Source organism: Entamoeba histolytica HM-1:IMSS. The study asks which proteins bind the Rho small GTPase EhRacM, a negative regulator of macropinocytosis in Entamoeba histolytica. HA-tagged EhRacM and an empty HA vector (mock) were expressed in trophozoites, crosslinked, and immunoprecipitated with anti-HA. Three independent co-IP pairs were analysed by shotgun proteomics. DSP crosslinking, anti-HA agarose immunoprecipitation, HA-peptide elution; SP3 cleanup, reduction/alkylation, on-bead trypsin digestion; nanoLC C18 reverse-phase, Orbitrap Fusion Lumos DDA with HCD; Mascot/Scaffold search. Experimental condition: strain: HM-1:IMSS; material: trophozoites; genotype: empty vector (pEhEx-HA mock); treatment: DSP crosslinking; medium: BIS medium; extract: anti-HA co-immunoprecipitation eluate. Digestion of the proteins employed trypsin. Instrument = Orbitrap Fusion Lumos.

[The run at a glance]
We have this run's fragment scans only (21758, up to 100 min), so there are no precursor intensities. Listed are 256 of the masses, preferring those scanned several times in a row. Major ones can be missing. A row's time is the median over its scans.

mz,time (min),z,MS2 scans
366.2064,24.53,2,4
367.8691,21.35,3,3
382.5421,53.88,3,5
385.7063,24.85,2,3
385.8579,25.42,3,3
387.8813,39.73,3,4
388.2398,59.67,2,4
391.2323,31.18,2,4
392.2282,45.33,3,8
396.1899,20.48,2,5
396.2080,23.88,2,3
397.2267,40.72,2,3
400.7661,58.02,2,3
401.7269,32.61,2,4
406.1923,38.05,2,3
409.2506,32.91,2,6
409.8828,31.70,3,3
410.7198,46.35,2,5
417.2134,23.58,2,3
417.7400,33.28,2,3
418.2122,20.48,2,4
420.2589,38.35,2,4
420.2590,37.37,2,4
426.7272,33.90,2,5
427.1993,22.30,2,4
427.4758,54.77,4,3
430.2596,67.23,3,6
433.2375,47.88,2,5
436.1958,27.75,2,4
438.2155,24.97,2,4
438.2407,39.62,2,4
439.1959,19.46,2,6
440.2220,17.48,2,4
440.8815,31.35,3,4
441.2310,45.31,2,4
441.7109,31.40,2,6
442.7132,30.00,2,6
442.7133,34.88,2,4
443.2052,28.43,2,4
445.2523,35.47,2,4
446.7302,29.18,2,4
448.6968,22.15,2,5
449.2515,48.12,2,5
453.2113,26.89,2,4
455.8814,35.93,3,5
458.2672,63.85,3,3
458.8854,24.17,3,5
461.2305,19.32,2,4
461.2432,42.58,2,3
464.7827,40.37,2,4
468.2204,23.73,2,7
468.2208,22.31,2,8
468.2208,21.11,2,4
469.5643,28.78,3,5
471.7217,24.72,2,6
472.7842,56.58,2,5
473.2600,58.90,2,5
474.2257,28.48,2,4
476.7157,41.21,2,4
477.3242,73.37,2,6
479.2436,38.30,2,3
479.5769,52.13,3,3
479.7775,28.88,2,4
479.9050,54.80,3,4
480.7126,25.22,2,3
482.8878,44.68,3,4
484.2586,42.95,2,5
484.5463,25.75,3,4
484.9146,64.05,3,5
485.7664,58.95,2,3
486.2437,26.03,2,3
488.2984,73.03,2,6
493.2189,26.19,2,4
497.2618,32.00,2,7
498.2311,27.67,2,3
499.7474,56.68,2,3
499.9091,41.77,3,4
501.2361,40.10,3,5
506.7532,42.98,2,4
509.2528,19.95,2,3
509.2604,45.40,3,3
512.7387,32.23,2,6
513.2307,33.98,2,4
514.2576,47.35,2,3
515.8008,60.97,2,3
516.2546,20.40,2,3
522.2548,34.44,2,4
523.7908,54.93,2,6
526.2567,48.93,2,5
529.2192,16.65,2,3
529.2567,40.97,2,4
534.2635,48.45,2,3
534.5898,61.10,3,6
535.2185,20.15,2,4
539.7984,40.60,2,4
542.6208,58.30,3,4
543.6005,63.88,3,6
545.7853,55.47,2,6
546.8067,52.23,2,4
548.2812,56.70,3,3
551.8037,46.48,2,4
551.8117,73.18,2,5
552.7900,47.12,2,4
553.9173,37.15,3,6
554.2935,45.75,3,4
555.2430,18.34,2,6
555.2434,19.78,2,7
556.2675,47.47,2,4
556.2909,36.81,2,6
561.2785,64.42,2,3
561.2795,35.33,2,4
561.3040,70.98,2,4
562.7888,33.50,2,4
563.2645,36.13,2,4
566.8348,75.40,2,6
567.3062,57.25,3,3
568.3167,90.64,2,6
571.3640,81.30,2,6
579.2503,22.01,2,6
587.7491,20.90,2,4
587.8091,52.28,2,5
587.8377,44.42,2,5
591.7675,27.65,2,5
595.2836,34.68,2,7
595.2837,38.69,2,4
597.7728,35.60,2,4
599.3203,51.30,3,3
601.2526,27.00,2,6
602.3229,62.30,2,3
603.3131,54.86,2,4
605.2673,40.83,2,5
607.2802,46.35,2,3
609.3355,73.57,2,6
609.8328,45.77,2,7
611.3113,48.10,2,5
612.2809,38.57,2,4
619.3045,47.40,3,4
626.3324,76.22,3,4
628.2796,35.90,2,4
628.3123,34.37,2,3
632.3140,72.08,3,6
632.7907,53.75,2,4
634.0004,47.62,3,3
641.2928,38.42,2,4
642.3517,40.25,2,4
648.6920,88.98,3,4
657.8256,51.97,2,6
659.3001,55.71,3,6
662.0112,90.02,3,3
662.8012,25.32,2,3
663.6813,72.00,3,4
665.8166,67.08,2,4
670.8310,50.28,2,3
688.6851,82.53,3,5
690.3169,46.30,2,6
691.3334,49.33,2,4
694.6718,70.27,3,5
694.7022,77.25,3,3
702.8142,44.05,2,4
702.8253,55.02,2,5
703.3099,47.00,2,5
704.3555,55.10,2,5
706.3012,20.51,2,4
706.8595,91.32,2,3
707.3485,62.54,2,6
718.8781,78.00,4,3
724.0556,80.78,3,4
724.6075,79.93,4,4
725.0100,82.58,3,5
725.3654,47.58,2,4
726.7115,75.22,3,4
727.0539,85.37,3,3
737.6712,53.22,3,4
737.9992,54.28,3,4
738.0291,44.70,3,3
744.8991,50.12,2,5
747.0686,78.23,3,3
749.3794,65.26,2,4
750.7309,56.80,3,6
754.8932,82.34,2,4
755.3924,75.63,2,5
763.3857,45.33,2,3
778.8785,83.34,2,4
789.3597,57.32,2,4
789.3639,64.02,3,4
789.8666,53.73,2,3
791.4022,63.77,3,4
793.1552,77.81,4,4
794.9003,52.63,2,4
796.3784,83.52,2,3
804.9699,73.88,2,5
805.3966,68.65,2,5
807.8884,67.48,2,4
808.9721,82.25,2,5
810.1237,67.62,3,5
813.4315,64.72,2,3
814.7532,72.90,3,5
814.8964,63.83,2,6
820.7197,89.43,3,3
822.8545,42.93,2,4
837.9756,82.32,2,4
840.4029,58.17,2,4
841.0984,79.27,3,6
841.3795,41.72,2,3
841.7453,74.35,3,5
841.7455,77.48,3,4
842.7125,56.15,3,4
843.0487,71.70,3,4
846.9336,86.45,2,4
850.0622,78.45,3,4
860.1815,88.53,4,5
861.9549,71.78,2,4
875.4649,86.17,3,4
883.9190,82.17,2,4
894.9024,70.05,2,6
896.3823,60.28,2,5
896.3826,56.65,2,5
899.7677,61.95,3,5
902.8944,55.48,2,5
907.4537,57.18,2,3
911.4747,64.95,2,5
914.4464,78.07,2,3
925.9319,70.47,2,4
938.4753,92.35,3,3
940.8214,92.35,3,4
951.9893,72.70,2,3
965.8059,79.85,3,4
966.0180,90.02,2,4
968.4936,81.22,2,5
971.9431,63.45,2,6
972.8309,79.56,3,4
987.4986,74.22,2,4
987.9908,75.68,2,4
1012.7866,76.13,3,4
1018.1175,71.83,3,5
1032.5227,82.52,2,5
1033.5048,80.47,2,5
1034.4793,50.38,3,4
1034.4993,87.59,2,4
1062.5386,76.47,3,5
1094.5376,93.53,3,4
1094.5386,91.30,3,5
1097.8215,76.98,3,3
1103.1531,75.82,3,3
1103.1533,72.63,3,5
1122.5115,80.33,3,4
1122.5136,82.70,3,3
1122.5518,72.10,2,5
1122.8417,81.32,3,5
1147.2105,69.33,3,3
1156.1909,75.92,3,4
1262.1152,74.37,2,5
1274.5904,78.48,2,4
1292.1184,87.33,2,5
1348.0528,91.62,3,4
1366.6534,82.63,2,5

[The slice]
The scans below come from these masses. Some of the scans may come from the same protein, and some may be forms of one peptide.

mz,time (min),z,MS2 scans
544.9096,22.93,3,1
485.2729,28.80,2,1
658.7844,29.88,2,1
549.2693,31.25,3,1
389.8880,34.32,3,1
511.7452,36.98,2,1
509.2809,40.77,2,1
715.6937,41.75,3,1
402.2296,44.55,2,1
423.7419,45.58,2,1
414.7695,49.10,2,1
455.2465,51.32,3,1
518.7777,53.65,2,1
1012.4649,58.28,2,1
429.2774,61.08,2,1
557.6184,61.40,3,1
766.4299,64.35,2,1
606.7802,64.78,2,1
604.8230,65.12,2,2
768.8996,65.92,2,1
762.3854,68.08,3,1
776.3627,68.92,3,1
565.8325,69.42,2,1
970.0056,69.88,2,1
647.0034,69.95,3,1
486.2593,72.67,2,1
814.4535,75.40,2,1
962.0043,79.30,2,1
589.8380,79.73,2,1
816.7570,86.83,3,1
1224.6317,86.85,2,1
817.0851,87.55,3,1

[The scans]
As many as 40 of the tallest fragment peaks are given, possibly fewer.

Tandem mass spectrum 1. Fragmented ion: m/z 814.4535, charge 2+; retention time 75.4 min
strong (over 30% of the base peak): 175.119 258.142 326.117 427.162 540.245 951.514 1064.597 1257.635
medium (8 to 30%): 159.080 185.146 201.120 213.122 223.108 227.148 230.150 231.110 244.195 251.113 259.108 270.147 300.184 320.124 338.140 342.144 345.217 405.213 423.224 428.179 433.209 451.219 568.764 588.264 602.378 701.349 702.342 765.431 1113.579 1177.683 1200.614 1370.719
Rank 1: ISSYILGEYGSLVVK - 90%
Protein: AP-2 complex subunit alpha (EHI_045710, A0A8U0WPP0)
Assigned peaks: 201.12 [b(2)] | 270.15 [b(3)-H2O] | 423.22 [a(4)] | 433.21 [b(4)-H2O] | 451.22 [b(4)] | 951.51 [y(9)] | 1064.60 [y(10)] | 1177.68 [y(11)]

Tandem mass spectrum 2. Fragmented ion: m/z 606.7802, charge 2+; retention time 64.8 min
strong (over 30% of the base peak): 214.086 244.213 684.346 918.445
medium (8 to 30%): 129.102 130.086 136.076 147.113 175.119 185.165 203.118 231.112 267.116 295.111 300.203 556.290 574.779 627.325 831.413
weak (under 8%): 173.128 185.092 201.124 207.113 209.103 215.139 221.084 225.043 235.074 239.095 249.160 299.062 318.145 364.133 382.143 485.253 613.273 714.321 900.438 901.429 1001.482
Rank 1: FM[Oxidation]SFGAAFYR - 99%
Protein: Ras-related protein Rab-7b (EHI_169280, A0A8U0WP57)
Assigned peaks: 136.08 [imm. Y] | 175.12 [y(1)] | 231.11 [b(2)-CH4SO] | 235.07 [internal-M[Oxidation]S] | 267.12 [a(2)] | 295.11 [b(2)] | 318.15 [b(3)-CH4SO] | 364.13 [b(3)-H2O] | 382.14 [b(3)] | 485.25 [y(3)] | 556.29 [y(4)] | 574.78 [prec-CH4SO++] | 627.33 [y(5)] | 684.35 [y(6)] | 831.41 [y(7)] | 900.44 [y(8)-H2O] | 918.45 [y(8)] | 1001.48 [y(9)-CH4SO]

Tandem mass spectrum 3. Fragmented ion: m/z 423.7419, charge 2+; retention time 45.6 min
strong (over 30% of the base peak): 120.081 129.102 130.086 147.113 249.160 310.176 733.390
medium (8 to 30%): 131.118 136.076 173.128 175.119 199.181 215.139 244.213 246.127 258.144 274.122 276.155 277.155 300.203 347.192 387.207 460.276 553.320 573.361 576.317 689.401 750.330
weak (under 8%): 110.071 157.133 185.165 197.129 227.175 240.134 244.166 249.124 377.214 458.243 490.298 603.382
Rank 1: IC[Carbamidomethyl]LIAEK - 98%
Protein: AP-2 complex subunit alpha (EHI_045710, A0A8U0WPP0)
Assigned peaks: 129.10 [y(1)-H2O] | 130.09 [y(1)-NH3] | 147.11 [y(1)] | 199.18 [internal-LI-CO] | 227.18 [internal-LI] | 246.13 [a(2)] | 258.14 [y(2)-H2O] | 274.12 [b(2)] | 276.16 [y(2)] | 347.19 [y(3)] | 387.21 [b(3)] | 458.24 [internal-C[Carbamidomethyl]LIA] | 460.28 [y(4)] | 553.32 [b(5)-H2O] | 573.36 [y(5)] | 733.39 [y(6)]

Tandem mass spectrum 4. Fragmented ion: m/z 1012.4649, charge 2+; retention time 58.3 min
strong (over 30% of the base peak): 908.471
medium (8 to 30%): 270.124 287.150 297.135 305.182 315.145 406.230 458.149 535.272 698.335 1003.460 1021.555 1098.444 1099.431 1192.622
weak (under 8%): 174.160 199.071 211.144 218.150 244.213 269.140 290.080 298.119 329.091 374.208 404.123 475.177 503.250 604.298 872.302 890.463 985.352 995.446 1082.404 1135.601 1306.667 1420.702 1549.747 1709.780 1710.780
Rank 1: QWC[Carbamidomethyl]ENNGNIPLYETSAK - 99%
Protein: Ras-related protein Rab-7b (EHI_169280, A0A8U0WP57)
Assigned peaks: 211.14 [internal-IP] | 218.15 [y(2)] | 287.15 [a(2)] | 290.08 [internal-C[Carbamidomethyl]E] | 297.14 [b(2)-H2O] | 298.12 [b(2)-NH3] | 305.18 [y(3)] | 315.15 [b(2)] | 374.21 [internal-PLY] | 404.12 [internal-C[Carbamidomethyl]EN] | 406.23 [y(4)] | 458.15 [b(3)-NH3] | 475.18 [b(3)] | 503.25 [internal-PLYE] | 535.27 [y(5)] | 604.30 [internal-PLYET] | 698.34 [y(6)] | 872.30 [b(7)-NH3] | 890.46 [y(8)-H2O] | 908.47 [y(8)] | 985.35 [b(8)-H2O] | 1003.46 [prec-H2O++] | 1021.56 [y(9)] | 1098.44 [b(9)-H2O] | 1099.43 [b(9)-NH3] | 1135.60 [y(10)] | 1192.62 [y(11)] | 1306.67 [y(12)] | 1420.70 [y(13)] | 1549.75 [y(14)] | 1709.78 [y(15)] | 1710.78 [y(15) iso1]

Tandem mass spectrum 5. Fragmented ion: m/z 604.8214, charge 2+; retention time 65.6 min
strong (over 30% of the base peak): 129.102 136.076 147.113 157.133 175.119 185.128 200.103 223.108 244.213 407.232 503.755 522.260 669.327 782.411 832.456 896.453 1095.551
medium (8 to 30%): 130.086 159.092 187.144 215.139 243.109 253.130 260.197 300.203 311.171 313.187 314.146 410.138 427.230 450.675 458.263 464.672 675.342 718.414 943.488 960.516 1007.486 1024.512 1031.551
Rank 1: IAQNIFDM[Oxidation]LK - 99%
Protein: AP-2 complex subunit alpha (EHI_045710, A0A8U0WPP0)
Assigned peaks: 129.10 [y(1)-H2O] | 130.09 [y(1)-NH3] | 147.11 [y(1)] | 157.13 [a(2)] | 185.13 [b(2)] | 200.10 [internal-AQ] | 243.11 [internal-QN] | 260.20 [y(2)] | 313.19 [b(3)] | 314.15 [internal-AQN] | 407.23 [y(3)] | 410.14 [internal-FDM[Oxidation]] | 427.23 [b(4)] | 458.26 [y(4)-CH4SO] | 503.76 [y(8)-H2O++] | 522.26 [y(4)] | 669.33 [y(5)] | 718.41 [y(6)-CH4SO] | 782.41 [y(6)] | 832.46 [y(7)-CH4SO] | 896.45 [y(7)] | 960.52 [y(8)-CH4SO] | 1007.49 [y(8)-NH3] | 1024.51 [y(8)] | 1031.55 [y(9)-CH4SO] | 1095.55 [y(9)]

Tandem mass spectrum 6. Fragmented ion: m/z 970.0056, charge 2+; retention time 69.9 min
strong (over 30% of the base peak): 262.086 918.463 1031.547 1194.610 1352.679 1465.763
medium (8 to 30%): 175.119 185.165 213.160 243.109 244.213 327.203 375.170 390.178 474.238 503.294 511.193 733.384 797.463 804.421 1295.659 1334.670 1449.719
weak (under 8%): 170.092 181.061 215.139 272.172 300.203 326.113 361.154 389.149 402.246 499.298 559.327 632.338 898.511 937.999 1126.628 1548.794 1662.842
Rank 1: IVNM[Oxidation]LGTYLNATETNLR - 99%
Protein: AP-2 complex subunit alpha (EHI_045710, A0A8U0WPP0)
Assigned peaks: 175.12 [y(1)] | 185.17 [a(2)] | 213.16 [b(2)] | 262.09 [internal-NM[Oxidation]] | 327.20 [b(3)] | 361.15 [internal-VNM[Oxidation]] | 375.17 [internal-NM[Oxidation]L] | 402.25 [y(3)] | 474.24 [b(4)] | 503.29 [y(4)] | 632.34 [y(5)] | 733.38 [y(6)] | 804.42 [y(7)] | 918.46 [y(8)] | 938.00 [prec-CH4SO++] | 1031.55 [y(9)] | 1194.61 [y(10)] | 1295.66 [y(11)] | 1334.67 [y(12)-H2O] | 1352.68 [y(12)] | 1465.76 [y(13)] | 1548.79 [y(14)-CH4SO] | 1662.84 [y(15)-CH4SO]
Looks chimeric with: NQFVC[Carbamidomethyl]YDITPQGLQVR (2+), giving 243.11 [b(2)] | 390.18 [b(3)] | 797.46 [y(7)] | 898.51 [y(8)] | 1126.63 [y(10)] | 1449.72 [y(12)]

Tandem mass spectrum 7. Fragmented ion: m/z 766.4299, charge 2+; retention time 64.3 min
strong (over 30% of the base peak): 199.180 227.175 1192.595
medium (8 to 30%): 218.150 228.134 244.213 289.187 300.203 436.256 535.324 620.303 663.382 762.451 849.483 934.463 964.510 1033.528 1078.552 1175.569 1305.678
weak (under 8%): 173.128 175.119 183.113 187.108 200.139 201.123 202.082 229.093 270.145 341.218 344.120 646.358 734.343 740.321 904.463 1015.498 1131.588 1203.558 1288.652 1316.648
Rank 1: IIINNDSVQVFAAK - 99%
Protein: AP-2 complex subunit alpha (EHI_045710, A0A8U0WPP0)
Assigned peaks: 187.11 [internal-SV] | 199.18 [a(2)] | 200.14 [y(2)-H2O] | 201.12 [y(2)-NH3] | 218.15 [y(2)] | 227.18 [b(2)] | 228.13 [internal-IN] | 229.09 [internal-NN] | 289.19 [y(3)] | 341.22 [internal-IIN] | 344.12 [internal-NND] | 436.26 [y(4)] | 535.32 [y(5)] | 646.36 [y(6)-NH3] | 663.38 [y(6)] | 762.45 [y(7)] | 849.48 [y(8)] | 964.51 [y(9)] | 1078.55 [y(10)] | 1175.57 [y(11)-NH3] | 1192.60 [y(11)] | 1288.65 [y(12)-NH3] | 1305.68 [y(12)]

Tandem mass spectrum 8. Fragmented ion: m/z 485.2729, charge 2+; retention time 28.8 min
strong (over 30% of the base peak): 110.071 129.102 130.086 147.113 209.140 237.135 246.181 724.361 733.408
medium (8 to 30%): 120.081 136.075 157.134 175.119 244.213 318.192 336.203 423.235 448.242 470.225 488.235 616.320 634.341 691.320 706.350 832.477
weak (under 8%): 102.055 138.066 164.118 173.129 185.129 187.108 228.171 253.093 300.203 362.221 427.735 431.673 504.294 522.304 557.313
Rank 1: HVVSVSDVK - 99%
Protein: Ras-related protein Rab-7b (EHI_169280, A0A8U0WP57)
Assigned peaks: 110.07 [imm. H] | 129.10 [y(1)-H2O] | 130.09 [y(1)-NH3] | 147.11 [y(1)] | 187.11 [internal-VS] | 209.14 [a(2)] | 228.17 [y(2)-H2O] | 237.14 [b(2)] | 246.18 [y(2)] | 318.19 [b(3)-H2O] | 336.20 [b(3)] | 423.24 [b(4)] | 448.24 [y(4)] | 504.29 [b(5)-H2O] | 522.30 [b(5)] | 634.34 [y(6)] | 706.35 [b(7)-H2O] | 724.36 [b(7)] | 733.41 [y(7)] | 832.48 [y(8)]

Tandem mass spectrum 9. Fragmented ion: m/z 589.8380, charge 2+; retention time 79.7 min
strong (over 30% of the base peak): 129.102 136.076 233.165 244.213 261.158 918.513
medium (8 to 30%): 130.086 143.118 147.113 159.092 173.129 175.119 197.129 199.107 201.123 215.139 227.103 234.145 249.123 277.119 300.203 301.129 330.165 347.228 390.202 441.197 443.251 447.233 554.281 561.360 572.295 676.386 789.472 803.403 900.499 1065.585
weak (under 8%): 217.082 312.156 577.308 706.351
Rank 1: LFELDTLLSK - 99%
Protein: Uncharacterized protein (EHI_051420, C4LY61)
Assigned peaks: 129.10 [y(1)-H2O] | 130.09 [y(1)-NH3] | 147.11 [y(1)] | 173.13 [internal-LS-CO] | 197.13 [internal-TL-H2O] | 201.12 [internal-LS] | 215.14 [internal-TL] | 217.08 [internal-DT] | 233.17 [a(2)] | 234.15 [y(2)] | 249.12 [internal-FE-CO] | 261.16 [b(2)] | 277.12 [internal-FE] | 312.16 [internal-LDT-H2O] | 330.17 [internal-LDT] | 347.23 [y(3)] | 390.20 [b(3)] | 443.25 [internal-LDTL] | 561.36 [y(5)] | 676.39 [y(6)] | 789.47 [y(7)] | 900.50 [y(8)-H2O] | 918.51 [y(8)] | 1065.59 [y(9)]

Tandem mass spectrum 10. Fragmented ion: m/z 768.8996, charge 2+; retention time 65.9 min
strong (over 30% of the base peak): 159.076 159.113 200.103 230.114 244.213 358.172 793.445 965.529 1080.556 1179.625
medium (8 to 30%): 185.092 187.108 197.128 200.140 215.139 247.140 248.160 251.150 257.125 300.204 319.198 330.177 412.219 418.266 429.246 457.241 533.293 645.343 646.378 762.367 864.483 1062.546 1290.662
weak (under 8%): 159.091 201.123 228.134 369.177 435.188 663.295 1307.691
Rank 1: TGAQVDTAFLDVATK - 99%
Protein: Ras-related protein Rab-7b (EHI_169280, A0A8U0WP57)
Assigned peaks: 159.08 [b(2)] | 200.10 [internal-AQ] | 200.14 [internal-QV-CO] | 228.13 [internal-QV] | 230.11 [b(3)] | 248.16 [y(2)] | 257.13 [internal-GAQ] | 319.20 [y(3)] | 330.18 [a(4)] | 358.17 [b(4)] | 418.27 [y(4)] | 429.25 [a(5)] | 435.19 [internal-DTAF] | 457.24 [b(5)] | 533.29 [y(5)] | 645.34 [y(12)-H2O++] | 646.38 [y(6)] | 793.45 [y(7)] | 864.48 [y(8)] | 965.53 [y(9)] | 1062.55 [y(10)-H2O] | 1080.56 [y(10)] | 1179.63 [y(11)] | 1290.66 [y(12)-NH3] | 1307.69 [y(12)]

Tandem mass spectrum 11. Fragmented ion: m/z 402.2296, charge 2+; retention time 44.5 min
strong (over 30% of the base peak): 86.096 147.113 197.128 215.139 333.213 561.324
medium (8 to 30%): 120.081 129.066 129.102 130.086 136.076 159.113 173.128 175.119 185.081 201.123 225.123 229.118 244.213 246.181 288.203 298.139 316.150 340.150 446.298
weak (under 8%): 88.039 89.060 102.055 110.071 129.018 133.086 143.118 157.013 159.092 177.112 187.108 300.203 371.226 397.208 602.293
Rank 1: EIDISVK - 95%
Protein: AP-2 complex subunit alpha (EHI_045710, A0A8U0WPP0)
Assigned peaks: 86.10 [imm. L/I] | 88.04 [imm. D] | 102.06 [a(1)] | 129.10 [y(1)-H2O] | 130.09 [y(1)-NH3] | 147.11 [y(1)] | 159.11 [internal-SV-CO] | 173.13 [internal-IS-CO] | 187.11 [internal-SV] | 201.12 [internal-IS] | 215.14 [a(2)] | 225.12 [b(2)-H2O] | 229.12 [internal-ID] | 246.18 [y(2)] | 298.14 [internal-DIS-H2O] | 316.15 [internal-DIS] | 333.21 [y(3)] | 340.15 [b(3)-H2O] | 446.30 [y(4)] | 561.32 [y(5)]

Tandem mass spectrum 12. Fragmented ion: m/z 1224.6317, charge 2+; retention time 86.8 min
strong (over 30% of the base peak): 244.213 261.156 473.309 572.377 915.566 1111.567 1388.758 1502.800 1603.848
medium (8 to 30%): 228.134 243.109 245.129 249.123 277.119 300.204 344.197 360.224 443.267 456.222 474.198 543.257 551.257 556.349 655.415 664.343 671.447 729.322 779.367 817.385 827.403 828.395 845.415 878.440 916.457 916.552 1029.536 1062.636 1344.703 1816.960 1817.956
Rank 1: EFLNGANVTNPNDFPFVVLVNK - 99%
Protein: Ras-related protein Rab-7b (EHI_169280, A0A8U0WP57)
Assigned peaks: 228.13 [internal-LN] | 243.11 [internal-NGA] | 245.13 [internal-FP] | 249.12 [a(2)] | 261.16 [y(2)] | 277.12 [b(2)] | 344.20 [internal-PFV] | 360.22 [y(3)] | 443.27 [internal-PFVV] | 473.31 [y(4)] | 474.20 [internal-PNDF] | 543.26 [b(5)-H2O] | 556.35 [internal-PFVVL] | 572.38 [y(5)] | 655.42 [internal-PFVVLV] | 671.45 [y(6)] | 729.32 [b(7)-NH3] | 827.40 [b(8)-H2O] | 828.40 [b(8)-NH3] | 845.42 [b(8)] | 915.57 [y(8)] | 1062.64 [y(9)] | 1388.76 [y(12)] | 1502.80 [y(13)] | 1603.85 [y(14)] | 1816.96 [y(16)] | 1817.96 [y(16) iso1]

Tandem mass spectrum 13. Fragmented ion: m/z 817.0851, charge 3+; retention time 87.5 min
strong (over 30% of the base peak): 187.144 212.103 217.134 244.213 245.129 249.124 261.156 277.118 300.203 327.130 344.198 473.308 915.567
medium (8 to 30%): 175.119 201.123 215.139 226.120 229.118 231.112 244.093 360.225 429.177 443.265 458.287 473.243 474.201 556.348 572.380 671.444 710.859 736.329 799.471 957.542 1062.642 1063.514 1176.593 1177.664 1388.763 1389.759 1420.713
Compared with scan 12, the neutral mass is about 0.98 Da heavier. The peaks in common include scan 12's y(2), y(3), y(4), y(5), y(6), y(8), y(9) and y(12).
Rank 1: EFLN[Deamidated]GANVTNPNDFPFVVLVNK - 65%; alternatively EFLNGAN[Deamidated]VTNPNDFPFVVLVNK - 10%; alternatively EFLNGANVTN[Deamidated]PNDFPFVVLVNK - 5%; alternatively other - 20%
Protein: Ras-related protein Rab-7b (EHI_169280, A0A8U0WP57), if the peptide is right
Assigned peaks (best match): 244.09 [internal-N[Deamidated]GA] | 249.12 [a(2)] | 261.16 [y(2)] | 277.12 [b(2)] | 327.13 [internal-PND] | 344.20 [internal-PFV] | 360.23 [y(3)] | 443.27 [internal-PFVV] | 458.29 [y(8)++] | 473.31 [y(4)] | 474.20 [internal-PNDF] | 556.35 [internal-PFVVL] | 572.38 [y(5)] | 671.44 [y(6)] | 915.57 [y(8)] | 1062.64 [y(9)] | 1177.66 [y(10)] | 1388.76 [y(12)] | 1389.76 [y(12) iso1]

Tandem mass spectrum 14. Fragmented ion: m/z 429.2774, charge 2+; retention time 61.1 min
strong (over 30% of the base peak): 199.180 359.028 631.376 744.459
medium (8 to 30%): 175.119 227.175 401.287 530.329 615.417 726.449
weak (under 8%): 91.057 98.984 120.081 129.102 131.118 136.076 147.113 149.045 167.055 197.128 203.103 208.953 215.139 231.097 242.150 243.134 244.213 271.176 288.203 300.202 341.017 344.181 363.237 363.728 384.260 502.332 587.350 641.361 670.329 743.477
Rank 1: ILTELLR - 98%
Protein: AP-2 complex subunit alpha (EHI_045710, A0A8U0WPP0)
Assigned peaks: 175.12 [y(1)] | 197.13 [internal-LT-H2O] | 199.18 [a(2)] | 203.10 [internal-TE-CO] | 215.14 [internal-LT] | 227.18 [b(2)] | 231.10 [internal-TE] | 243.13 [internal-EL] | 271.18 [y(2)-NH3] | 288.20 [y(2)] | 344.18 [internal-LTE] | 363.73 [y(6)-H2O++] | 384.26 [y(3)-NH3] | 401.29 [y(3)] | 530.33 [y(4)] | 631.38 [y(5)] | 726.45 [y(6)-H2O] | 744.46 [y(6)]

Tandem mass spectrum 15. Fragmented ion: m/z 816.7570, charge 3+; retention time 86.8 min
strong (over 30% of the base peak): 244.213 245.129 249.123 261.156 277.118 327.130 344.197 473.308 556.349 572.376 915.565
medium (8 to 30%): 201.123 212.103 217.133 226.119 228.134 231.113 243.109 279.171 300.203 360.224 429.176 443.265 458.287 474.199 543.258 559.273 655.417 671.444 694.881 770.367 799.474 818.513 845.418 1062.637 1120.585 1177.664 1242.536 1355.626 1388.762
The same neutral mass as scan 12, at another charge and at about the same time. The peaks in common include scan 12's y(2), y(3), y(4), y(5), y(6), y(8), y(9) and y(12).
Rank 1: EFLNGANVTNPNDFPFVVLVNK - 99%
Protein: Ras-related protein Rab-7b (EHI_169280, A0A8U0WP57)
Assigned peaks: 201.12 [internal-VT] | 212.10 [internal-NP] | 217.13 [internal-FP-CO] | 228.13 [internal-LN] | 243.11 [internal-NGA] | 245.13 [internal-FP] | 249.12 [a(2)] | 261.16 [y(2)] | 277.12 [b(2)] | 327.13 [internal-PND] | 344.20 [internal-PFV] | 360.22 [y(3)] | 443.27 [internal-PFVV] | 458.29 [y(8)++] | 473.31 [y(4)] | 474.20 [internal-PNDF] | 543.26 [b(5)-H2O] | 556.35 [internal-PFVVL] | 572.38 [y(5)] | 655.42 [internal-PFVVLV] | 671.44 [y(6)] | 694.88 [y(12)++] | 818.51 [y(7)] | 845.42 [b(8)] | 915.57 [y(8)] | 1062.64 [y(9)] | 1177.66 [y(10)] | 1388.76 [y(12)]

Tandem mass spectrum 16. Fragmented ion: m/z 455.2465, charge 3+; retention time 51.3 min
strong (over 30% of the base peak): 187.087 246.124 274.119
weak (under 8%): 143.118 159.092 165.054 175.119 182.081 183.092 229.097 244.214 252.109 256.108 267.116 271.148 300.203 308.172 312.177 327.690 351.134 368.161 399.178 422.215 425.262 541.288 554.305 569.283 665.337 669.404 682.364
Rank 1: GLHNFIQEIHR - 90%
Protein: AP-2 complex subunit alpha (EHI_045710, A0A8U0WPP0)
Assigned peaks: 143.12 [a(2)] | 175.12 [y(1)] | 308.17 [b(3)] | 312.18 [y(2)] | 422.22 [b(4)] | 425.26 [y(3)] | 541.29 [a(5)] | 554.31 [y(4)] | 569.28 [b(5)] | 665.34 [b(6)-NH3] | 682.36 [b(6)]

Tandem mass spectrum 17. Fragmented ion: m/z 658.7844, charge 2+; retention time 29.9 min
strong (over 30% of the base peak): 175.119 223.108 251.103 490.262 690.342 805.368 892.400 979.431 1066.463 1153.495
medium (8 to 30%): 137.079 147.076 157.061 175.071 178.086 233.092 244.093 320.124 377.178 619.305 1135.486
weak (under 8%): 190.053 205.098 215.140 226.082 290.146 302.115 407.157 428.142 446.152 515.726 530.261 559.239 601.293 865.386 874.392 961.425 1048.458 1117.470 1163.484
Rank 1: YSSSSDAEISDR - 99%
Protein: AP-2 complex subunit alpha (EHI_045710, A0A8U0WPP0)
Assigned peaks: 147.08 [internal-SS-CO] | 157.06 [internal-SS-H2O] | 175.07 [internal-SS] | 175.12 [y(1)] | 223.11 [a(2)] | 233.09 [b(2)-H2O] | 251.10 [b(2)] | 290.15 [y(2)] | 320.12 [b(3)-H2O] | 377.18 [y(3)] | 407.16 [b(4)-H2O] | 490.26 [y(4)] | 601.29 [y(5)-H2O] | 619.31 [y(5)] | 690.34 [y(6)] | 805.37 [y(7)] | 874.39 [y(8)-H2O] | 892.40 [y(8)] | 961.43 [y(9)-H2O] | 979.43 [y(9)] | 1048.46 [y(10)-H2O] | 1066.46 [y(10)] | 1135.49 [y(11)-H2O] | 1153.50 [y(11)]

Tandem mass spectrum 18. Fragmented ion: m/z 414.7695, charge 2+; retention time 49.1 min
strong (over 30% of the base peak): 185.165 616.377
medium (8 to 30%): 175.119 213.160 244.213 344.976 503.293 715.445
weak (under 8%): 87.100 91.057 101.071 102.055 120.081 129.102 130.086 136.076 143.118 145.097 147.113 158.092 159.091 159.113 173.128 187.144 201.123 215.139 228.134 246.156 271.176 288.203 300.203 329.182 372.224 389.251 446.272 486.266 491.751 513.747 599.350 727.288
Rank 1: LVINTLR - 98%
Protein: AP-2 complex subunit alpha (EHI_045710, A0A8U0WPP0)
Assigned peaks: 158.09 [y(1)-NH3] | 175.12 [y(1)] | 185.17 [a(2)] | 187.14 [internal-TL-CO] | 213.16 [b(2)] | 215.14 [internal-TL] | 228.13 [internal-IN] | 271.18 [y(2)-NH3] | 288.20 [y(2)] | 329.18 [internal-INT] | 372.22 [y(3)-NH3] | 389.25 [y(3)] | 486.27 [y(4)-NH3] | 503.29 [y(4)] | 599.35 [y(5)-NH3] | 616.38 [y(5)] | 715.45 [y(6)]

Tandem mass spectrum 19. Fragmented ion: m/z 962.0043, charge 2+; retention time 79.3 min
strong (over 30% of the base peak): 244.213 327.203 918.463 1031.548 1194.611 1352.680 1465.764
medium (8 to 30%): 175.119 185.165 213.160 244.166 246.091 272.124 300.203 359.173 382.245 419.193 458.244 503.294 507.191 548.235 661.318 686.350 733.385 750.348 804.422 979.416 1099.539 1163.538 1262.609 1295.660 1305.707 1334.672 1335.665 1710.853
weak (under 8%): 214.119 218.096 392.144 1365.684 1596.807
Against scan 6, the neutral mass is about 16.00 Da lighter. Recurring here: that scan's y(6), y(7), y(8), y(9), y(10), y(11), y(12) and y(13). Moved by the same mass: scan 6's b(4) to 458.24.
Rank 1: IVNMLGTYLNATETNLR - 99%
Protein: AP-2 complex subunit alpha (EHI_045710, A0A8U0WPP0)
Assigned peaks: 175.12 [y(1)] | 185.17 [a(2)] | 213.16 [b(2)] | 214.12 [internal-VN] | 218.10 [internal-NM-CO] | 246.09 [internal-NM] | 327.20 [b(3)] | 359.17 [internal-NML] | 458.24 [b(4)] | 503.29 [y(4)] | 733.39 [y(6)] | 804.42 [y(7)] | 918.46 [y(8)] | 1031.55 [y(9)] | 1194.61 [y(10)] | 1295.66 [y(11)] | 1334.67 [y(12)-H2O] | 1335.67 [y(12)-NH3] | 1352.68 [y(12)] | 1465.76 [y(13)] | 1596.81 [y(14)] | 1710.85 [y(15)]

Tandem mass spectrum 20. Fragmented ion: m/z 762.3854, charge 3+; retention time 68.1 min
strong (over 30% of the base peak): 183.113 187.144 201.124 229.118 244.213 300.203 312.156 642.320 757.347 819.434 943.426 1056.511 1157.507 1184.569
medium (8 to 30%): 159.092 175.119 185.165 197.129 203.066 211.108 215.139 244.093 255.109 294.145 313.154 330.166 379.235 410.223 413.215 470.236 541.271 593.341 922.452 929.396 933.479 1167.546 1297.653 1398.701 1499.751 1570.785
Rank 1: EVTINGTATTLQIWDTAGHEK - 99%
Protein: Ras-related protein Rab-7b (EHI_169280, A0A8U0WP57)
Assigned peaks: 159.09 [imm. W] | 187.14 [internal-TI-CO] | 197.13 [internal-TI-H2O] | 201.12 [a(2)] | 211.11 [b(2)-H2O] | 215.14 [internal-TI] | 229.12 [b(2)] | 312.16 [b(3)-H2O] | 313.15 [y(6)-NH3++] | 330.17 [b(3)] | 413.22 [y(3)] | 470.24 [y(4)] | 541.27 [y(5)] | 642.32 [y(6)] | 757.35 [y(7)] | 943.43 [y(8)] | 1056.51 [y(9)] | 1167.55 [y(10)-NH3] | 1184.57 [y(10)] | 1297.65 [y(11)] | 1398.70 [y(12)] | 1499.75 [y(13)] | 1570.79 [y(14)]

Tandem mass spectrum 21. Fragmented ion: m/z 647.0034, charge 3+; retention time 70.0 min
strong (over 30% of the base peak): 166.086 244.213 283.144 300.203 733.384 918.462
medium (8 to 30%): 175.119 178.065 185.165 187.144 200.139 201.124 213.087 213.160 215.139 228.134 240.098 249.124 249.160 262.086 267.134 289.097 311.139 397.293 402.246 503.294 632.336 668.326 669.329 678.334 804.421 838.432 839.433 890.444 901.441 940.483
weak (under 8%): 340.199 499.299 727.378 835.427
Same neutral mass as scan 6, in a different charge state and at about the same time. Recurring here: scan 6's b(2), y(1), y(3), y(4), y(5), y(6), y(7) and y(8).
Rank 1: IVNM[Oxidation]LGTYLNATETNLR - 99%
Protein: AP-2 complex subunit alpha (EHI_045710, A0A8U0WPP0)
Assigned peaks: 175.12 [y(1)] | 185.17 [a(2)] | 213.16 [b(2)] | 402.25 [y(3)] | 503.29 [y(4)] | 632.34 [y(5)] | 668.33 [y(12)-NH3++] | 727.38 [b(7)-H2O] | 733.38 [y(6)] | 804.42 [y(7)] | 890.44 [b(8)-H2O] | 901.44 [y(8)-NH3] | 918.46 [y(8)]

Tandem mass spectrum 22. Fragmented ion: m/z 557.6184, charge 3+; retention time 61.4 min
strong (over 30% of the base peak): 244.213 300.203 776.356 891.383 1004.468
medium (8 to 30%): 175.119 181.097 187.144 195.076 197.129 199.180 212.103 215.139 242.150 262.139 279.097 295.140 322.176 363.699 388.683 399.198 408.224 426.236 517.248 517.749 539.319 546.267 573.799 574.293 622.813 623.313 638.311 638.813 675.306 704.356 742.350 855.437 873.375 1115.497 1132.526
Rank 1: NPTIIQLDTEFHDK - 99%
Protein: AP-2 complex subunit alpha (EHI_045710, A0A8U0WPP0)
Assigned peaks: 187.14 [internal-TI-CO] | 195.08 [b(2)-NH3] | 197.13 [internal-TI-H2O] | 212.10 [b(2)] | 215.14 [internal-TI] | 242.15 [internal-IQ] | 262.14 [y(2)] | 295.14 [b(3)-H2O] | 388.68 [y(6)++] | 399.20 [y(3)] | 408.22 [b(4)-H2O] | 426.24 [b(4)] | 539.32 [b(5)] | 546.27 [y(4)] | 623.31 [y(10)++] | 675.31 [y(5)] | 776.36 [y(6)] | 873.38 [y(7)-H2O] | 891.38 [y(7)] | 1004.47 [y(8)] | 1115.50 [y(9)-NH3] | 1132.53 [y(9)]

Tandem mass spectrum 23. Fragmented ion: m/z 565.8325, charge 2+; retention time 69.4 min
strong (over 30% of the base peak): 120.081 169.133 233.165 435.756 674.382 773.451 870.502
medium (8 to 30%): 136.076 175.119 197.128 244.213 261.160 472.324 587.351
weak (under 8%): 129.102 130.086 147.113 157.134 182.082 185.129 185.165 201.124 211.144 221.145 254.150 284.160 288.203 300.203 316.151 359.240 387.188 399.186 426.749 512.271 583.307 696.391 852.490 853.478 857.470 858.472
Rank 1: FLPVSDLAIR - 99%
Protein: AP-2 complex subunit alpha (EHI_045710, A0A8U0WPP0)
Assigned peaks: 120.08 [imm. F] | 157.13 [internal-LA-CO] | 169.13 [internal-PV-CO] | 175.12 [y(1)] | 185.13 [internal-LA] | 197.13 [internal-PV] | 211.14 [internal-LP] | 233.17 [a(2)] | 261.16 [b(2)] | 284.16 [internal-PVS] | 288.20 [y(2)] | 316.15 [internal-SDL] | 359.24 [y(3)] | 387.19 [internal-SDLA] | 399.19 [internal-PVSD] | 426.75 [y(8)-H2O++] | 435.76 [y(8)++] | 472.32 [y(4)] | 512.27 [internal-PVSDL] | 583.31 [internal-PVSDLA] | 587.35 [y(5)] | 674.38 [y(6)] | 773.45 [y(7)] | 852.49 [y(8)-H2O] | 853.48 [y(8)-NH3] | 870.50 [y(8)]

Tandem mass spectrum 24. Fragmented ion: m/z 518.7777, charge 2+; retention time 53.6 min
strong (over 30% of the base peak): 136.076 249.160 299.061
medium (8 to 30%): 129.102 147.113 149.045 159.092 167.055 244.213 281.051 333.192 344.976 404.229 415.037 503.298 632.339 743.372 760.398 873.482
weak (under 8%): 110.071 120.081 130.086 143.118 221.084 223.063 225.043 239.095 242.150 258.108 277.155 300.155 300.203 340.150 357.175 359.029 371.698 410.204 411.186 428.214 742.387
Rank 1: YLQEVAWK - 99%
Protein: AP-2 complex subunit alpha (EHI_045710, A0A8U0WPP0)
Assigned peaks: 129.10 [y(1)-H2O] | 130.09 [y(1)-NH3] | 136.08 [imm. Y] | 147.11 [y(1)] | 159.09 [imm. W] | 242.15 [internal-LQ] | 249.16 [a(2)] | 258.11 [internal-QE] | 277.16 [b(2)] | 300.16 [internal-EVA] | 333.19 [y(2)] | 357.18 [internal-QEV] | 371.70 [y(6)-H2O++] | 404.23 [y(3)] | 428.21 [internal-QEVA] | 503.30 [y(4)] | 632.34 [y(5)] | 742.39 [y(6)-H2O] | 743.37 [y(6)-NH3] | 760.40 [y(6)] | 873.48 [y(7)]

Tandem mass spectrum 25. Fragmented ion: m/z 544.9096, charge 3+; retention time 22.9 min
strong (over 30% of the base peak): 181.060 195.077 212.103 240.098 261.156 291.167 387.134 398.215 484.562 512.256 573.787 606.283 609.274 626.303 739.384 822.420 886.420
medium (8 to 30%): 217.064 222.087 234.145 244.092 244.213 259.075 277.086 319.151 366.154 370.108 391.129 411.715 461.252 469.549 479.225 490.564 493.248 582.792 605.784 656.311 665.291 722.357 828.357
Rank 1: EQM[Oxidation]ENVM[Oxidation]INNHNK - 99%
Protein: AP-2 complex subunit alpha (EHI_045710, A0A8U0WPP0)
Assigned peaks: 240.10 [b(2)-H2O] | 244.09 [internal-EN] | 259.08 [internal-M[Oxidation]E-H2O] | 261.16 [y(2)] | 277.09 [internal-M[Oxidation]E] | 366.15 [internal-NNH] | 387.13 [b(3)-H2O] | 391.13 [internal-M[Oxidation]EN] | 398.22 [y(3)] | 461.25 [y(8)-CH4SO++] | 493.25 [y(8)++] | 512.26 [y(4)] | 605.78 [y(10)-H2O++] | 606.28 [y(10)-NH3++] | 609.27 [y(5)-NH3] | 626.30 [y(5)] | 722.36 [y(6)-NH3] | 739.38 [y(6)] | 822.42 [y(7)-CH4SO] | 886.42 [y(7)]

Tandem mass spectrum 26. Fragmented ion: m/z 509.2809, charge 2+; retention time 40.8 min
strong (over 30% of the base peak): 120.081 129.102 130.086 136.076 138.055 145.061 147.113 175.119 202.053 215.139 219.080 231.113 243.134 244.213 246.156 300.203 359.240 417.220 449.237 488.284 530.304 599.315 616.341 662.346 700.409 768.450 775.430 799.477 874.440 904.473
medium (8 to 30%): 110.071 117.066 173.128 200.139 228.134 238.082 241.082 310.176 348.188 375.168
Rank 1: IEINVTSNK - 95%
Protein: AP-2 complex subunit alpha (EHI_045710, A0A8U0WPP0)
Assigned peaks: 129.10 [y(1)-H2O] | 130.09 [y(1)-NH3] | 147.11 [y(1)] | 215.14 [a(2)] | 243.13 [b(2)] | 348.19 [y(3)] | 449.24 [y(4)] | 662.35 [y(6)] | 775.43 [y(7)] | 904.47 [y(8)]

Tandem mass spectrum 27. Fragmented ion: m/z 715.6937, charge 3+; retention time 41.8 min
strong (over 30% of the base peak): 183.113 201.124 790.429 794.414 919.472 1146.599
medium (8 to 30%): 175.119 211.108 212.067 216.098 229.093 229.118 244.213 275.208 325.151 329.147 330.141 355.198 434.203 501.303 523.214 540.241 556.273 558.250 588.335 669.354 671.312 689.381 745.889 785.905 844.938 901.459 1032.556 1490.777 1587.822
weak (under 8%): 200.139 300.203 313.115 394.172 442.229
Rank 1: EVNNTPSGSINIETTSPEKK - 99%
Protein: Ras-related protein Rab-7b (EHI_169280, A0A8U0WP57)
Assigned peaks: 201.12 [a(2)] | 211.11 [b(2)-H2O] | 216.10 [internal-NT] | 229.09 [internal-NN] | 229.12 [b(2)] | 275.21 [y(2)] | 325.15 [b(3)-H2O] | 329.15 [internal-PSGS] | 330.14 [internal-NNT] | 355.20 [internal-PEK] | 442.23 [internal-SPEK] | 501.30 [y(4)] | 540.24 [b(5)-H2O] | 556.27 [internal-PSGSIN] | 558.25 [b(5)] | 588.34 [y(5)] | 689.38 [y(6)] | 745.89 [y(14)++] | 785.91 [y(15)-NH3++] | 790.43 [y(7)] | 794.41 [y(15)++] | 844.94 [y(16)++] | 901.46 [y(8)-H2O] | 919.47 [y(8)] | 1032.56 [y(9)] | 1146.60 [y(10)] | 1490.78 [y(14)] | 1587.82 [y(15)]

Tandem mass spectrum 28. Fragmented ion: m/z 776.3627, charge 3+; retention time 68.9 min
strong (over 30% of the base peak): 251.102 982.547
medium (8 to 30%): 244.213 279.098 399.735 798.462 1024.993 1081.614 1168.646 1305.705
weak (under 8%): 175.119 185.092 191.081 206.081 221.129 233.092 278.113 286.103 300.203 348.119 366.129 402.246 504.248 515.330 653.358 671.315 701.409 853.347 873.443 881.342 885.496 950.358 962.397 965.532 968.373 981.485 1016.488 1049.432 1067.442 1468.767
Rank 1: DYSSEYNYHSVPSPWLQVR - 99%
Protein: AP-2 complex subunit alpha (EHI_045710, A0A8U0WPP0)
Assigned peaks: 175.12 [y(1)] | 185.09 [internal-PS] | 251.10 [a(2)] | 278.11 [internal-YN] | 279.10 [b(2)] | 348.12 [b(3)-H2O] | 366.13 [b(3)] | 399.74 [y(6)++] | 402.25 [y(3)] | 515.33 [y(4)] | 653.36 [y(11)++] | 701.41 [y(5)] | 798.46 [y(6)] | 873.44 [y(14)++] | 885.50 [y(7)] | 981.49 [y(16)++] | 982.55 [y(8)] | 1016.49 [y(17)-NH3++] | 1024.99 [y(17)++] | 1081.61 [y(9)] | 1168.65 [y(10)] | 1305.71 [y(11)] | 1468.77 [y(12)]

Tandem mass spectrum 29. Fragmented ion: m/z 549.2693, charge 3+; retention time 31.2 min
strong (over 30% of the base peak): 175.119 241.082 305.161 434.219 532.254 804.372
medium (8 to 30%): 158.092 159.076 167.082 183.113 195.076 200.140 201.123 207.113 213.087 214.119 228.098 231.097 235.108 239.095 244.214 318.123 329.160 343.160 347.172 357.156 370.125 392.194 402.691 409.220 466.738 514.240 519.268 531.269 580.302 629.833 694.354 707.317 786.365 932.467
Rank 1: EEEVNIKPSENTEK - 90%
Protein: AP-2 complex subunit alpha (EHI_045710, A0A8U0WPP0)
Assigned peaks: 231.10 [a(2)] | 241.08 [b(2)-H2O] | 343.16 [internal-EVN] | 370.13 [b(3)-H2O] | 402.69 [y(7)++] | 466.74 [y(8)++] | 580.30 [y(10)++] | 629.83 [y(11)++] | 694.35 [y(12)++] | 707.32 [y(6)] | 786.37 [y(7)-H2O] | 804.37 [y(7)] | 932.47 [y(8)]

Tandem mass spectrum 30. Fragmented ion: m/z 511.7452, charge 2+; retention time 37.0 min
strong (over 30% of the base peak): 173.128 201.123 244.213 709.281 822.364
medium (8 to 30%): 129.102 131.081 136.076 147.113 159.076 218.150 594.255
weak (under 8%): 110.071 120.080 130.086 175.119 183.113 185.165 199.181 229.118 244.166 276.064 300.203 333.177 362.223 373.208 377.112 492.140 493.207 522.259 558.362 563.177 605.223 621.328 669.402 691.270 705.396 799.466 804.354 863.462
Rank 1: SLIDTC[Carbamidomethyl]DAK - 99%
Protein: AP-2 complex subunit alpha (EHI_045710, A0A8U0WPP0)
Assigned peaks: 129.10 [y(1)-H2O] | 130.09 [y(1)-NH3] | 147.11 [y(1)] | 173.13 [a(2)] | 183.11 [b(2)-H2O] | 201.12 [b(2)] | 218.15 [y(2)] | 229.12 [internal-ID] | 276.06 [internal-C[Carbamidomethyl]D] | 333.18 [y(3)] | 377.11 [internal-DTC[Carbamidomethyl]] | 492.14 [internal-DTC[Carbamidomethyl]D] | 493.21 [y(4)] | 594.26 [y(5)] | 691.27 [y(6)-H2O] | 709.28 [y(6)] | 804.35 [y(7)-H2O] | 822.36 [y(7)]

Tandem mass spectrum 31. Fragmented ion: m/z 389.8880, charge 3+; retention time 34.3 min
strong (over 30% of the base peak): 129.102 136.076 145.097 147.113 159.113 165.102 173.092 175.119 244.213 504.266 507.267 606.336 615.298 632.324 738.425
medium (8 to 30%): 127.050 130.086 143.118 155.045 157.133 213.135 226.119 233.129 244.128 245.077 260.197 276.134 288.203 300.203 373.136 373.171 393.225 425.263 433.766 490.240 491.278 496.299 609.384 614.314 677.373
Rank 1: SVDKELAHIR - 99%
Protein: AP-2 complex subunit alpha (EHI_045710, A0A8U0WPP0)
Assigned peaks: 159.11 [a(2)] | 175.12 [y(1)] | 213.14 [y(3)++] | 288.20 [y(2)] | 373.17 [internal-DKE] | 425.26 [y(3)] | 433.77 [y(7)++] | 491.28 [y(8)++] | 496.30 [y(4)] | 609.38 [y(5)] | 738.43 [y(6)]

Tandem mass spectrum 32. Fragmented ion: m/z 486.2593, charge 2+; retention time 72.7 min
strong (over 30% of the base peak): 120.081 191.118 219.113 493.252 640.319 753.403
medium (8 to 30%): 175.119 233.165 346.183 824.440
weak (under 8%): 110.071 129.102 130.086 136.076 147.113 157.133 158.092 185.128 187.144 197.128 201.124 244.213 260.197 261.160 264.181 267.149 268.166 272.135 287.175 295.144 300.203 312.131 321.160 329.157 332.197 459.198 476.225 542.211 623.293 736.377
Rank 1: FALFFGNR - 99%
Protein: AP-2 complex subunit alpha (EHI_045710, A0A8U0WPP0)
Assigned peaks: 120.08 [imm. F] | 157.13 [internal-AL-CO] | 158.09 [y(1)-NH3] | 175.12 [y(1)] | 185.13 [internal-AL] | 191.12 [a(2)] | 219.11 [b(2)] | 233.17 [internal-LF-CO] | 261.16 [internal-LF] | 267.15 [internal-FF-CO] | 272.14 [y(2)-NH3] | 295.14 [internal-FF] | 329.16 [y(3)-NH3] | 332.20 [b(3)] | 346.18 [y(3)] | 476.23 [y(4)-NH3] | 493.25 [y(4)] | 623.29 [y(5)-NH3] | 640.32 [y(5)] | 736.38 [y(6)-NH3] | 753.40 [y(6)] | 824.44 [y(7)]

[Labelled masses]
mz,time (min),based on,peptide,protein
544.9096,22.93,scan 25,EQM[Oxidation]ENVM[Oxidation]INNHNK,AP-2 complex subunit alpha (A0A8U0WPP0)
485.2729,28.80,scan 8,HVVSVSDVK,Ras-related protein Rab-7b (A0A8U0WP57)
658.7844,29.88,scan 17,YSSSSDAEISDR,AP-2 complex subunit alpha (A0A8U0WPP0)
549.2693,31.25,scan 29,EEEVNIKPSENTEK,AP-2 complex subunit alpha (A0A8U0WPP0)
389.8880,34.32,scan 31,SVDKELAHIR,AP-2 complex subunit alpha (A0A8U0WPP0)
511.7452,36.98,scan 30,SLIDTC[Carbamidomethyl]DAK,AP-2 complex subunit alpha (A0A8U0WPP0)
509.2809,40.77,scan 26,IEINVTSNK,AP-2 complex subunit alpha (A0A8U0WPP0)
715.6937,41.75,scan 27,EVNNTPSGSINIETTSPEKK,Ras-related protein Rab-7b (A0A8U0WP57)
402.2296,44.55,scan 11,EIDISVK,AP-2 complex subunit alpha (A0A8U0WPP0)
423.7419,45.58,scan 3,IC[Carbamidomethyl]LIAEK,AP-2 complex subunit alpha (A0A8U0WPP0)
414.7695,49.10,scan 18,LVINTLR,AP-2 complex subunit alpha (A0A8U0WPP0)
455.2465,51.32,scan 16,GLHNFIQEIHR,AP-2 complex subunit alpha (A0A8U0WPP0)
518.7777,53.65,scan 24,YLQEVAWK,AP-2 complex subunit alpha (A0A8U0WPP0)
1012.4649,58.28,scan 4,QWC[Carbamidomethyl]ENNGNIPLYETSAK,Ras-related protein Rab-7b (A0A8U0WP57)
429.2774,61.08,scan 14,ILTELLR,AP-2 complex subunit alpha (A0A8U0WPP0)
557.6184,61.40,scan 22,NPTIIQLDTEFHDK,AP-2 complex subunit alpha (A0A8U0WPP0)
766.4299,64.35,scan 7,IIINNDSVQVFAAK,AP-2 complex subunit alpha (A0A8U0WPP0)
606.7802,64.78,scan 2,FM[Oxidation]SFGAAFYR,Ras-related protein Rab-7b (A0A8U0WP57)
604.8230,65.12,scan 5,IAQNIFDM[Oxidation]LK,AP-2 complex subunit alpha (A0A8U0WPP0)
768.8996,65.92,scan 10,TGAQVDTAFLDVATK,Ras-related protein Rab-7b (A0A8U0WP57)
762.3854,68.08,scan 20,EVTINGTATTLQIWDTAGHEK,Ras-related protein Rab-7b (A0A8U0WP57)
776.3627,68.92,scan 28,DYSSEYNYHSVPSPWLQVR,AP-2 complex subunit alpha (A0A8U0WPP0)
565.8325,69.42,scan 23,FLPVSDLAIR,AP-2 complex subunit alpha (A0A8U0WPP0)
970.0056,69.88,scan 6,IVNM[Oxidation]LGTYLNATETNLR,AP-2 complex subunit alpha (A0A8U0WPP0)
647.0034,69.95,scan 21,IVNM[Oxidation]LGTYLNATETNLR,AP-2 complex subunit alpha (A0A8U0WPP0)
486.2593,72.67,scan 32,FALFFGNR,AP-2 complex subunit alpha (A0A8U0WPP0)
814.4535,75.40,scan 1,ISSYILGEYGSLVVK,AP-2 complex subunit alpha (A0A8U0WPP0)
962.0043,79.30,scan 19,IVNMLGTYLNATETNLR,AP-2 complex subunit alpha (A0A8U0WPP0)
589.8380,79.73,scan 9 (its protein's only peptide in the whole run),LFELDTLLSK,Uncharacterized protein (C4LY61) (rests on one peptide)
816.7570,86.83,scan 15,EFLNGANVTNPNDFPFVVLVNK,Ras-related protein Rab-7b (A0A8U0WP57)
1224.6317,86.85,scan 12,EFLNGANVTNPNDFPFVVLVNK,Ras-related protein Rab-7b (A0A8U0WP57)
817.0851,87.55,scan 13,EFLN[Deamidated]GANVTNPNDFPFVVLVNK (uncertain),"Ras-related protein Rab-7b (A0A8U0WP57), if the peptide is right"

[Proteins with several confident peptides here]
- Scans 1, 3, 5, 6, 7, 11, 14, 16, 17, 18, 19, 21, 22, 23, 24, 25, 26, 28, 29, 30, 31 and 32: 20 peptides of AP-2 complex subunit alpha (EHI_045710, A0A8U0WPP0). These scans cover residues 10-20, 30-39, 109-115, 177-190, 239-257, 282-290, 323-339, 371-377, 396-412, 419-425, 459-472, 477-484, 490-504, 509-518, 557-568, 703-716, 727-739, 769-776 and 927-935 of its 961 residues.
- Scans 2, 4, 8, 10, 12, 15, 20 and 27: 7 peptides of Ras-related protein Rab-7b (EHI_169280, A0A8U0WP57). These scans cover residues 51-81, 107-128, 136-176 and 183-202 of its 207 residues. Scan 13 may belong here too.